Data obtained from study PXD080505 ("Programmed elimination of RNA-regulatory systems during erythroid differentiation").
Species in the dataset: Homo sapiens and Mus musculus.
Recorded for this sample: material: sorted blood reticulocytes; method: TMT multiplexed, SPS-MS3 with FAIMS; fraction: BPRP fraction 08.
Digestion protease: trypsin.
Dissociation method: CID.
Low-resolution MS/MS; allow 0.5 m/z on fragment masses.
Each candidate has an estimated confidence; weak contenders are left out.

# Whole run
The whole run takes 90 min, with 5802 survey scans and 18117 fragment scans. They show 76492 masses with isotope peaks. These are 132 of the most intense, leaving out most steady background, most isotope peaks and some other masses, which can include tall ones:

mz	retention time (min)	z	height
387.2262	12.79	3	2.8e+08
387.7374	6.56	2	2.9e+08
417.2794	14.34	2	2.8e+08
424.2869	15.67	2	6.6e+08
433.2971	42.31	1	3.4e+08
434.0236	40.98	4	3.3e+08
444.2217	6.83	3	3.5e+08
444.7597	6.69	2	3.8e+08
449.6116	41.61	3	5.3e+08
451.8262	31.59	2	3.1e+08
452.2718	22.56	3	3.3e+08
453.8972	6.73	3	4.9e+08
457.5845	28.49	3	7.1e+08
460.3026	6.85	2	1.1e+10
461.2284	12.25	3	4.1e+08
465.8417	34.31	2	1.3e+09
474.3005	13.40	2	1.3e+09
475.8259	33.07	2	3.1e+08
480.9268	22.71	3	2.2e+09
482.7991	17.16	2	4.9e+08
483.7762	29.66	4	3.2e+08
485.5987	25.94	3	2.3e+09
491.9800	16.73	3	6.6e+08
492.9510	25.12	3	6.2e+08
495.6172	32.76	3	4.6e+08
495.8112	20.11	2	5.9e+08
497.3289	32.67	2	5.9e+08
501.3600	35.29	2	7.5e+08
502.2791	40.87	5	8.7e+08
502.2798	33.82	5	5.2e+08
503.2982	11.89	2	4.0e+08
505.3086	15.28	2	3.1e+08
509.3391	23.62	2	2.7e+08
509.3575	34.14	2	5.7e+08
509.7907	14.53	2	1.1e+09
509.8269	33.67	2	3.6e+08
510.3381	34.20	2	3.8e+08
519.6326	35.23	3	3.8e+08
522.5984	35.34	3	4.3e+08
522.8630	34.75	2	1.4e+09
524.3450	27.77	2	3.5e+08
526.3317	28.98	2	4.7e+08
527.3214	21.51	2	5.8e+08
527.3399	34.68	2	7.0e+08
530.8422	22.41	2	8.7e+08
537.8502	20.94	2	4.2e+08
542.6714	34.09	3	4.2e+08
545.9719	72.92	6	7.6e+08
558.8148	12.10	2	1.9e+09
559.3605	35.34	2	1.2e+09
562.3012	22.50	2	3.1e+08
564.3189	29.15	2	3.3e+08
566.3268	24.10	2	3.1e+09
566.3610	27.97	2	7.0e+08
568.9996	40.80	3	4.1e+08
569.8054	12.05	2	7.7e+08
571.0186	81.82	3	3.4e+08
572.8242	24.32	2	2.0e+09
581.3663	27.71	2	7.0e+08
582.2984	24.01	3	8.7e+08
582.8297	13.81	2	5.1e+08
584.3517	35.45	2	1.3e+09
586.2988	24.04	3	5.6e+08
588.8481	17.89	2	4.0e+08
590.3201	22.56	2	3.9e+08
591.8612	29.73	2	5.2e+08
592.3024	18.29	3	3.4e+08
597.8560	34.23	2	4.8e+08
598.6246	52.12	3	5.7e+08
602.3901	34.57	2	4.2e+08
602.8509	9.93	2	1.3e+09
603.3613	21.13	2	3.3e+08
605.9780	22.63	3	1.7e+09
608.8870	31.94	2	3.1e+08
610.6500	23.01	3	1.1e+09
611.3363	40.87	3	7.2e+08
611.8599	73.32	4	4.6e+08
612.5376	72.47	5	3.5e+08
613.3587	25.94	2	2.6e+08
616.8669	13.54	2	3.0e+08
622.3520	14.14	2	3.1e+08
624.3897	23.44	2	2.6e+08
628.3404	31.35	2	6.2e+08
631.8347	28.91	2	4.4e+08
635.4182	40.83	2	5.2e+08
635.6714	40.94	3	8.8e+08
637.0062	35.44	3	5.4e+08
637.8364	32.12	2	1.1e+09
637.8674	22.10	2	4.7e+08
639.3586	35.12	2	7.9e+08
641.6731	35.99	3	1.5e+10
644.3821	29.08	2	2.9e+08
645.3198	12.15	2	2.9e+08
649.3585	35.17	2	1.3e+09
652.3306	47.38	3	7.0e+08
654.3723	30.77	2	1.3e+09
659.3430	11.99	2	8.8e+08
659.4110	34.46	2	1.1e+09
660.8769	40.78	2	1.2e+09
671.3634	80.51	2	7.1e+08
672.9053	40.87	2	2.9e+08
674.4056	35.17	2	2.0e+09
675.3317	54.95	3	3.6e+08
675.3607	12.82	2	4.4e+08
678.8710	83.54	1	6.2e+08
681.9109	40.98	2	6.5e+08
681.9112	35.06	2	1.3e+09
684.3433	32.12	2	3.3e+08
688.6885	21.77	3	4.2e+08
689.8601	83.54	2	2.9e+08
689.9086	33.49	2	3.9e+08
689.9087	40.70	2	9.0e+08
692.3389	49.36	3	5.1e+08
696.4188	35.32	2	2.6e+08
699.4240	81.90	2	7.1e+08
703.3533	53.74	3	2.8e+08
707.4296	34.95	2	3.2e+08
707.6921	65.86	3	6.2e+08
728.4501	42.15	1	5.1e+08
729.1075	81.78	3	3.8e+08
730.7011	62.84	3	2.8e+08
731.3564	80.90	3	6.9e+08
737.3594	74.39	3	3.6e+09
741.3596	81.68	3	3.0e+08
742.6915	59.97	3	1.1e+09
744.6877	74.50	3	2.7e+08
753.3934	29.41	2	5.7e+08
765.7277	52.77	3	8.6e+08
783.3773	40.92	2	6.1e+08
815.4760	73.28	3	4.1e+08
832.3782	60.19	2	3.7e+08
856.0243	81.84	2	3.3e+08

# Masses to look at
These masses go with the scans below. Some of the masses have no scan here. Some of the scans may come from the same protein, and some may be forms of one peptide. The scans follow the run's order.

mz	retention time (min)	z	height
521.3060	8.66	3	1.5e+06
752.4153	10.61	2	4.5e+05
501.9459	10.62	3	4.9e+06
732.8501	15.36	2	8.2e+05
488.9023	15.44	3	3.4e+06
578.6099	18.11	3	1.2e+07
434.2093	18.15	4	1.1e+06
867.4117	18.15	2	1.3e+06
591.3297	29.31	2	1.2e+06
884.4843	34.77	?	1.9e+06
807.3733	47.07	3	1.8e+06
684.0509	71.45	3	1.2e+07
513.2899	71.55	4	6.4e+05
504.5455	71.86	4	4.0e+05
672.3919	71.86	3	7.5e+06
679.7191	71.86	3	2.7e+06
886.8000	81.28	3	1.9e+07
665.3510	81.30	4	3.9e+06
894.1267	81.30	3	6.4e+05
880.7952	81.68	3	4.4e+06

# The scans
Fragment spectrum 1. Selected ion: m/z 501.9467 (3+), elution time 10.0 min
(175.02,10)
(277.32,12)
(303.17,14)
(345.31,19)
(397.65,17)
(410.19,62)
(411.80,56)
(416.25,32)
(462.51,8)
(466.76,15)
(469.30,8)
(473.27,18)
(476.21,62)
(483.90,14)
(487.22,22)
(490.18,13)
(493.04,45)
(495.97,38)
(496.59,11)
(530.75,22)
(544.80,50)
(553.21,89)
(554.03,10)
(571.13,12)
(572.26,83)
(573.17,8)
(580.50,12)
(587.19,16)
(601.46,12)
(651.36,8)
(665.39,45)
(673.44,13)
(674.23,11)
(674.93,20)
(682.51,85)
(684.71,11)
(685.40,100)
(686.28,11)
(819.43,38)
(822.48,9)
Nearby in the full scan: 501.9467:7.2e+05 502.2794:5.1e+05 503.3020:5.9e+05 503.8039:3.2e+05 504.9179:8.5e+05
Assignments: {"175.02": "y1", "277.32": "y4(2+)", "303.17": "y2", "345.31": "b1", "410.19": "y6(2+)", "411.80": "b5(2+)", "416.25": "y3", "466.76": "y7(2+)", "473.27": "b2", "476.21": "b6(2+)", "495.97": "precursor-H2O(3+)", "544.80": "b7(2+)", "553.21": "y4", "554.03": "y4 iso1", "572.26": "b3", "573.17": "b3 iso1", "580.50": "y9(2+)", "601.46": "b8(2+)", "665.39": "b9(2+)", "685.40": "b4", "686.28": "b4 iso1", "819.43": "y6", "822.48": "b5"}
Hits:
1. [+229.1629]-DQVLHEHIQR (high)
Protein: GTPase-activating protein and VPS9 domain-containing protein 1 (Gapvd1, Q6PAR5)

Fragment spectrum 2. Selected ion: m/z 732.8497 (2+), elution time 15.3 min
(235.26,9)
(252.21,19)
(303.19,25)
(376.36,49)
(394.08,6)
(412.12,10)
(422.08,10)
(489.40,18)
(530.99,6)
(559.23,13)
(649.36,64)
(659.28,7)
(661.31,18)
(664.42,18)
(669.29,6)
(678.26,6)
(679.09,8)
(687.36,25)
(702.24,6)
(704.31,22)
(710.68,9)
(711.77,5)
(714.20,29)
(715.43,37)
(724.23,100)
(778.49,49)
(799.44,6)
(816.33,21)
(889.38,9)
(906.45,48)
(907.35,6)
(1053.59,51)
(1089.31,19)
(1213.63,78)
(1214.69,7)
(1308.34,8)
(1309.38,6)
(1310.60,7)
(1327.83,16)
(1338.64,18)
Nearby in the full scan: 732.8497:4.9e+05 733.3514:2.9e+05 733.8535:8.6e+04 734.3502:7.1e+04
Assignments: {"235.26": "b2-NH3", "252.21": "b2", "376.36": "y1", "394.08": "b3-H2O", "412.12": "b3", "489.40": "y2", "559.23": "b4", "649.36": "y3", "659.28": "a5", "664.42": "y8(2+)", "669.29": "b5-H2O", "687.36": "b5", "724.23": "precursor-H2O(2+)", "778.49": "y4", "799.44": "b6-NH3", "816.33": "b6", "889.38": "y5-NH3", "906.45": "y5", "907.35": "y5 iso1", "1053.59": "y6", "1089.31": "b8", "1213.63": "y7", "1214.69": "y7 iso1", "1310.60": "y8-NH3", "1327.83": "y8"}
Hits:
1. HNC[+57.0215]FQEC[+57.0215]LK[+229.1629] (high)
Protein: Isoleucine--tRNA ligase, cytoplasmic (Iars1, Q8BU30)

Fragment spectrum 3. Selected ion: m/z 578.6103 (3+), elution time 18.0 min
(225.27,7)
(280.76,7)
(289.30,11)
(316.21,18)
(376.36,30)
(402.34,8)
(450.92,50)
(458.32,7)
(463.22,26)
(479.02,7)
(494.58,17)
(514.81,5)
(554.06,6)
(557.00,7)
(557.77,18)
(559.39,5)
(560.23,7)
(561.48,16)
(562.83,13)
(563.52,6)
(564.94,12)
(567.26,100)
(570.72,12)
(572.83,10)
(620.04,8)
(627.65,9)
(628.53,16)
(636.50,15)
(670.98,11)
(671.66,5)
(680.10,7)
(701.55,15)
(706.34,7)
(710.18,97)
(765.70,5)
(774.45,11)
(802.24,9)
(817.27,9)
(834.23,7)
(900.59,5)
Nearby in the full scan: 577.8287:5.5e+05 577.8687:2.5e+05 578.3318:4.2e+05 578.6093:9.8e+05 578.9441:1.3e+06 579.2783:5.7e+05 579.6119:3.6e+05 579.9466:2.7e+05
Assignments: {"289.30": "y3(2+)", "316.21": "b2", "376.36": "y1", "402.34": "y5(2+)", "450.92": "y6(2+)", "463.22": "y2", "479.02": "b3", "494.58": "y7(2+)", "514.81": "b8(2+)", "559.39": "y3-H2O", "562.83": "y8(2+)", "572.83": "precursor-H2O(3+)", "628.53": "y9(2+)", "636.50": "b10(2+)", "670.98": "b11-H2O(2+)", "680.10": "b11(2+)", "706.34": "y4", "710.18": "y10(2+)", "774.45": "y11(2+)", "834.23": "b6", "900.59": "y6"}
Hits:
1. WEYMHSPPENSK[+229.1629] (high)
Protein: Oxygen-dependent coproporphyrinogen-III oxidase, mitochondrial (Cpox, P36552)

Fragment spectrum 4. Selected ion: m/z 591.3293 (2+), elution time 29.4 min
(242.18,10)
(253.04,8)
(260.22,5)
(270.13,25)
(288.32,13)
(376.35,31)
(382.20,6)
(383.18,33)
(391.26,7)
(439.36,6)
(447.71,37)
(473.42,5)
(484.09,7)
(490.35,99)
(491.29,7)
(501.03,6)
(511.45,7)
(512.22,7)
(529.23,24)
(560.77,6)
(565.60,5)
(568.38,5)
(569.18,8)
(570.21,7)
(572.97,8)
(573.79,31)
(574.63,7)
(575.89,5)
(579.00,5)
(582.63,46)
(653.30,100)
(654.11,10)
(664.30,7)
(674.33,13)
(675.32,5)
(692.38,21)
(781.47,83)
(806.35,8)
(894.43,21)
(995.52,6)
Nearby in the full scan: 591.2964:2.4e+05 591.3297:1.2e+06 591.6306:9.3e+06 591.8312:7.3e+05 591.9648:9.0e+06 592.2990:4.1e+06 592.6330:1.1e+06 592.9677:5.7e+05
Assignments: {"260.22": "a2", "270.13": "b2-H2O", "288.32": "b2", "376.35": "y1", "383.18": "b3-H2O", "391.26": "y4(2+)", "447.71": "y5(2+)", "473.42": "y2-NH3", "490.35": "y2", "491.29": "y2 iso1", "511.45": "b4-H2O", "512.22": "b4-NH3", "529.23": "b4", "582.63": "precursor-H2O(2+)", "653.30": "y3", "654.11": "y3 iso1", "664.30": "a5", "674.33": "b5-H2O", "692.38": "b5", "781.47": "y4", "806.35": "b6", "894.43": "y5", "995.52": "y6"}
Hits:
1. WTIQYNK[+229.1629] (high)
Protein: C-1-tetrahydrofolate synthase, cytoplasmic (Mthfd1, Q922D8)

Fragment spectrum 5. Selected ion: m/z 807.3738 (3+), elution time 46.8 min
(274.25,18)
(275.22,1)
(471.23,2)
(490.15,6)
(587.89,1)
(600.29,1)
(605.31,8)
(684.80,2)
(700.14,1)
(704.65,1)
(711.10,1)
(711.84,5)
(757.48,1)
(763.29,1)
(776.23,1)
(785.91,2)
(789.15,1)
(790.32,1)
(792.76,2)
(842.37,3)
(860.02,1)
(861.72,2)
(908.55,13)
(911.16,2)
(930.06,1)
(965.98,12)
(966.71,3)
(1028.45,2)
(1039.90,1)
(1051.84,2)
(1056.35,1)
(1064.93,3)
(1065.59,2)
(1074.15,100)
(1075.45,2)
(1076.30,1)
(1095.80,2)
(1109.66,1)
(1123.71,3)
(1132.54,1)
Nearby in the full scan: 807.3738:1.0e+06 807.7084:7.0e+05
Assignments: {"274.25": "y2", "490.15": "y4", "605.31": "y5", "842.37": "b5", "908.55": "b15(2+)", "965.98": "b16(2+)", "1064.93": "b18-H2O(2+)", "1074.15": "b18(2+) or y10", "1123.71": "b19(2+)"}
Hits:
1. [+229.1629]-LQELESC[+57.0215]SGLGSTSDDTDVR plus a sodium ion in place of a proton (+21.982 Da), site not determined (low)
Protein: GTPase-activating protein and VPS9 domain-containing protein 1 (Gapvd1, Q6PAR5), if the peptide is right

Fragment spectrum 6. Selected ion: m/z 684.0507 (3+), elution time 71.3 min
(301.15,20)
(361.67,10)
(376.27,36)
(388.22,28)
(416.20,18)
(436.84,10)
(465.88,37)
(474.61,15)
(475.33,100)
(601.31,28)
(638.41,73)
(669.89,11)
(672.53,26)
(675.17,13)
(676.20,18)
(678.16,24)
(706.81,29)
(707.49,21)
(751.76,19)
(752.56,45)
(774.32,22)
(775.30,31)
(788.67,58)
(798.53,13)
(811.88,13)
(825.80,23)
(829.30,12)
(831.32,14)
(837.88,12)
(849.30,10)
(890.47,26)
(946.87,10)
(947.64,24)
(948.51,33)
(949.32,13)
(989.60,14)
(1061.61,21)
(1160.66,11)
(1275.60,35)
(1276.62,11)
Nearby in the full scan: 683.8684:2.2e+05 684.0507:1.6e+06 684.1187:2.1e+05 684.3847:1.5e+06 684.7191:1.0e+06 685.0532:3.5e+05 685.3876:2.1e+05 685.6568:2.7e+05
Assignments: {"301.15": "b4(2+)", "376.27": "y1", "388.22": "y4(2+)", "465.88": "b7-H2O(2+)", "474.61": "b7(2+)", "475.33": "y2", "601.31": "b4 or y8(2+)", "638.41": "y3", "678.16": "precursor-H2O(3+)", "706.81": "b11(2+)", "775.30": "y4", "788.67": "b12(2+)", "831.32": "b6-H2O", "837.88": "b13(2+)", "849.30": "b6", "890.47": "y5", "948.51": "b7", "949.32": "b7 iso1", "989.60": "y6", "1061.61": "b8", "1160.66": "b9", "1275.60": "b10", "1276.62": "b10 iso1"}
Hits:
1. [+229.1629]-ENGAFTVLVDHYVK[+229.1629] (high)
Protein: Isoleucine--tRNA ligase, cytoplasmic (Iars1, Q8BU30)

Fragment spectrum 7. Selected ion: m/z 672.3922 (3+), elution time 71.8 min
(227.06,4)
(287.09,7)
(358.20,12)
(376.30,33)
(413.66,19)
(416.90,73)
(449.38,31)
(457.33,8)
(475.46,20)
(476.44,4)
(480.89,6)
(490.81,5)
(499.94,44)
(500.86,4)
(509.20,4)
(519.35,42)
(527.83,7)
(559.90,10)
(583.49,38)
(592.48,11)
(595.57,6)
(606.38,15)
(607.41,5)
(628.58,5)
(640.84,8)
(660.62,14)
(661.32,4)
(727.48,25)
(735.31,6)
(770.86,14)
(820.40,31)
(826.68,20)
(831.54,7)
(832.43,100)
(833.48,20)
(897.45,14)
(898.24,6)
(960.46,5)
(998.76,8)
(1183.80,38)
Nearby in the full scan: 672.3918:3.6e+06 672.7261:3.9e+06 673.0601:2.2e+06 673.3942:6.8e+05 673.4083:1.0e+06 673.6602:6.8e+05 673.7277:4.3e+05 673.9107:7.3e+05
Assignments: {"287.09": "b1", "358.20": "y1-H2O", "376.30": "y1", "416.90": "y5(2+)", "449.38": "b7(2+)", "457.33": "y2-H2O", "475.46": "y2", "476.44": "y2 iso1", "480.89": "y6(2+)", "490.81": "b8-H2O(2+)", "499.94": "b8(2+)", "509.20": "y7(2+)", "519.35": "b9-H2O(2+)", "559.90": "y8(2+)", "583.49": "b10-H2O(2+)", "592.48": "b10(2+)", "595.57": "y9(2+)", "606.38": "y3", "607.41": "y3 iso1", "628.58": "b4", "640.84": "b11(2+)", "727.48": "b5", "735.31": "y4", "770.86": "b13(2+)", "820.40": "b14(2+)", "826.68": "b6", "832.43": "y5", "833.48": "y5 iso1", "897.45": "b7", "960.46": "y6", "998.76": "b8", "1183.80": "b10"}
Hits:
1. [+229.1629]-GDILVVATGQPEMVK[+229.1629] (high)
Protein: C-1-tetrahydrofolate synthase, cytoplasmic (Mthfd1, Q922D8)

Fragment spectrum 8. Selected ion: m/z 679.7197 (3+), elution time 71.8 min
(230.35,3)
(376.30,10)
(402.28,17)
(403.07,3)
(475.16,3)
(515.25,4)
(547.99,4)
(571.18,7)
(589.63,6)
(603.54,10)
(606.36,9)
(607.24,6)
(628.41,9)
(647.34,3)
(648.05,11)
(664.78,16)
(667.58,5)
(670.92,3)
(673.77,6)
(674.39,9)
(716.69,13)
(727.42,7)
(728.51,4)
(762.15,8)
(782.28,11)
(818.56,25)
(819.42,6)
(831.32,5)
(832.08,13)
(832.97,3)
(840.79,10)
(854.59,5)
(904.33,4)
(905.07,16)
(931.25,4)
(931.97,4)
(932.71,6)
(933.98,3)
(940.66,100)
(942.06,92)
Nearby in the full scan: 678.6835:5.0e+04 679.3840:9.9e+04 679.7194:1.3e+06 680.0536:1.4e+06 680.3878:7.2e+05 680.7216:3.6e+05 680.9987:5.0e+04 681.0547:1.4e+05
Compared with scan 7, this peptide measures about 21.98 Da heavier. Recurring here: scan 7's b4, b5, y1 and y3. Shifted by that mass, divided by the ion's charge: scan 7's b13(2+) to 782.28, y5 to 854.59.
Assignments: {"376.30": "y1", "402.28": "b2", "515.25": "b3", "606.36": "y3", "628.41": "b4", "716.69": "b12(2+)", "727.42": "b5", "728.51": "b5 iso1", "762.15": "y12(2+)", "782.28": "b13(2+)", "818.56": "y13(2+)", "854.59": "y5"}
Hits:
1. [+229.1629]-GDILVVATGQPEMVK[+229.1629] plus a sodium ion in place of a proton (+21.982 Da), site not determined (fairly high)
Protein: C-1-tetrahydrofolate synthase, cytoplasmic (Mthfd1, Q922D8)

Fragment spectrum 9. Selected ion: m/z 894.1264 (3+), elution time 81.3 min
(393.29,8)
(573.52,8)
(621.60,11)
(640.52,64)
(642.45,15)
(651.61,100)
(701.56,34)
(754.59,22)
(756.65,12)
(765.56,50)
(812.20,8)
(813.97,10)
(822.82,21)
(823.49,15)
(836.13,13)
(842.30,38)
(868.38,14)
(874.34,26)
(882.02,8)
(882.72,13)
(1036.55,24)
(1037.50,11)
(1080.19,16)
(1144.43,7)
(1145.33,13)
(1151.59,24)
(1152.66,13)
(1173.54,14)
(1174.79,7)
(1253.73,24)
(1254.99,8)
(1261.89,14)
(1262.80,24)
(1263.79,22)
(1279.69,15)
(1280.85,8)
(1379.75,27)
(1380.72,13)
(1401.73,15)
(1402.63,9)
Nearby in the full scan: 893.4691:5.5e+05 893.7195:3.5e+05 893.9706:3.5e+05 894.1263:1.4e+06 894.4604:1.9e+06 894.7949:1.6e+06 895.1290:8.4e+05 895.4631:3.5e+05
Assignments: {"393.29": "y3", "640.52": "y9(2+)", "651.61": "y5", "701.56": "b11(2+)", "754.59": "y11(2+)", "812.20": "y12(2+)", "1080.19": "b16(2+)", "1144.43": "b17(2+)", "1173.54": "b9", "1174.79": "y8-H2O", "1253.73": "b19(2+)", "1279.69": "y9", "1280.85": "y9 iso1", "1401.73": "b11", "1402.63": "b11 iso1"}
Hits:
1. [+229.1629]-GIGGIFFDDLDSPSK[+229.1629]EEAFR and a sodium ion in place of a proton (+21.982 Da), position not fixed by the fragments (low)
Protein: Oxygen-dependent coproporphyrinogen-III oxidase, mitochondrial (Cpox, P36552), if the peptide is right

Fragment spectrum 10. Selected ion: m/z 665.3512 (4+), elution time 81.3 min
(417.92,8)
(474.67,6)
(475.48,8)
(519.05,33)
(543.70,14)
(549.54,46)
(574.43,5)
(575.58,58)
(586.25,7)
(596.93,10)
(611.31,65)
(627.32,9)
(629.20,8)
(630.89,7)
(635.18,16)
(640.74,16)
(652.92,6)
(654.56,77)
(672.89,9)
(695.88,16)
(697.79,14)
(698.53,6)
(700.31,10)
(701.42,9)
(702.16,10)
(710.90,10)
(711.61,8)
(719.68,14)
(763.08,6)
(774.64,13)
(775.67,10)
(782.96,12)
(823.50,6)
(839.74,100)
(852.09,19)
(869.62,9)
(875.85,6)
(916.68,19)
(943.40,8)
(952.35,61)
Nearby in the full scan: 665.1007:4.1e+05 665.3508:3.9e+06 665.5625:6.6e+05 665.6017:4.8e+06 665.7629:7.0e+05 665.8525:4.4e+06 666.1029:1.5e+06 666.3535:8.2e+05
Assignments: {"519.05": "b8(2+)", "596.93": "y8(2+)", "627.32": "b5", "629.20": "y14(3+)", "697.79": "y10(2+)", "774.64": "b6", "869.62": "y13(2+)"}
Hits:
1. [+229.1629]-GIGGIFFDDLDSPSK[+229.1629]EEAFR (fairly high)
Protein: Oxygen-dependent coproporphyrinogen-III oxidase, mitochondrial (Cpox, P36552)

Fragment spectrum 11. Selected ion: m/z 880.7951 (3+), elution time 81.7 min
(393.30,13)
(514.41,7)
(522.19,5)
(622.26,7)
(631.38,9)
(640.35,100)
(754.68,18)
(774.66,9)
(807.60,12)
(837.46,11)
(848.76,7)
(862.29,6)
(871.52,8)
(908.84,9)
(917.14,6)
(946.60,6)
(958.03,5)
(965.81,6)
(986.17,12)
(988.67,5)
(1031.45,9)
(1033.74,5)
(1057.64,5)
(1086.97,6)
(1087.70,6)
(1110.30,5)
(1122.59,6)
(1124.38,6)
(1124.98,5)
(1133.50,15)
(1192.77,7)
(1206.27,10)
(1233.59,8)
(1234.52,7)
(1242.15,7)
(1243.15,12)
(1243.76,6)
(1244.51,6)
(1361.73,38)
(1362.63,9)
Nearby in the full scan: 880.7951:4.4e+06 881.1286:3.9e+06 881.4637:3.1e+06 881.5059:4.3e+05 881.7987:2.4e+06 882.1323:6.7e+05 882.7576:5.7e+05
Assignments: {"393.30": "y3", "514.41": "b4", "522.19": "y4", "640.35": "y9(2+)", "754.68": "y11(2+)", "774.66": "b6", "1133.50": "b9", "1192.77": "y8", "1233.59": "b19(2+)", "1361.73": "b11", "1362.63": "b11 iso1"}
Hits:
1. [+229.1629]-GIGGIFFD[-18.0106]DLDSPSK[+229.1629]EEAFR (very low)
2. [+229.1629]-GIGGIFFDD[-18.0106]LDSPSK[+229.1629]EEAFR (very low)
The site of the modification is ambiguous.
Protein: Oxygen-dependent coproporphyrinogen-III oxidase, mitochondrial (Cpox, P36552), if the peptide is right

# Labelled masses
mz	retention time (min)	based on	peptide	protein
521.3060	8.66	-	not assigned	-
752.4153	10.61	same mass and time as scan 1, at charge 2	[+229.1629]-DQVLHEHIQR	Gapvd1
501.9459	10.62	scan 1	[+229.1629]-DQVLHEHIQR	Gapvd1
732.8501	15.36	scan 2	HNC[+57.0215]FQEC[+57.0215]LK[+229.1629]	Iars1
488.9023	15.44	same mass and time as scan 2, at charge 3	HNC[+57.0215]FQEC[+57.0215]LK[+229.1629]	Iars1
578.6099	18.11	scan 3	WEYMHSPPENSK[+229.1629]	Cpox
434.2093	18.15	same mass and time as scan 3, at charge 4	WEYMHSPPENSK[+229.1629]	Cpox
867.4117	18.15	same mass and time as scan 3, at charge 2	WEYMHSPPENSK[+229.1629]	Cpox
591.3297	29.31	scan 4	WTIQYNK[+229.1629]	Mthfd1
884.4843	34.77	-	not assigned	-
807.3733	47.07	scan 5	[+229.1629]-LQELESC[+57.0215]SGLGSTSDDTDVR plus a sodium ion in place of a proton (+21.982 Da), site not determined (only a guess)	Gapvd1, if the peptide is right
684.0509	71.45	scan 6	[+229.1629]-ENGAFTVLVDHYVK[+229.1629]	Iars1
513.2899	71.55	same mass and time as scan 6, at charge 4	[+229.1629]-ENGAFTVLVDHYVK[+229.1629]	Iars1
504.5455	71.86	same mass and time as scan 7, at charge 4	[+229.1629]-GDILVVATGQPEMVK[+229.1629]	Mthfd1
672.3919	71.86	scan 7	[+229.1629]-GDILVVATGQPEMVK[+229.1629]	Mthfd1
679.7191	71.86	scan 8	[+229.1629]-GDILVVATGQPEMVK[+229.1629] with a sodium ion in place of a proton (+21.982 Da); the site is not settled	Mthfd1
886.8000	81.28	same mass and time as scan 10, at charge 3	[+229.1629]-GIGGIFFDDLDSPSK[+229.1629]EEAFR	Cpox
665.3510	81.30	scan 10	[+229.1629]-GIGGIFFDDLDSPSK[+229.1629]EEAFR	Cpox
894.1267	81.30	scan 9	[+229.1629]-GIGGIFFDDLDSPSK[+229.1629]EEAFR and a sodium ion in place of a proton (+21.982 Da), position not fixed by the fragments (only a guess)	Cpox, if the peptide is right
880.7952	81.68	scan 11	[+229.1629]-GIGGIFFD[-18.0106]DLDSPSK[+229.1629]EEAFR (only a guess)	Cpox, if the peptide is right

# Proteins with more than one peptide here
- Scans 2 and 6: 2 peptides of Isoleucine--tRNA ligase, cytoplasmic (Iars1, Q8BU30). These scans cover residues 25-33 and 301-314 of its 1262 residues.
- Scans 3 and 10: 2 peptides of Oxygen-dependent coproporphyrinogen-III oxidase, mitochondrial (Cpox, P36552). These scans cover residues 322-341 and 416-427 of its 443 residues. Scans 9 and 11 may belong here too.
- Scans 4, 7 and 8: 2 peptides of C-1-tetrahydrofolate synthase, cytoplasmic (Mthfd1, Q922D8). These scans cover residues 209-223 and 303-309 of its 935 residues.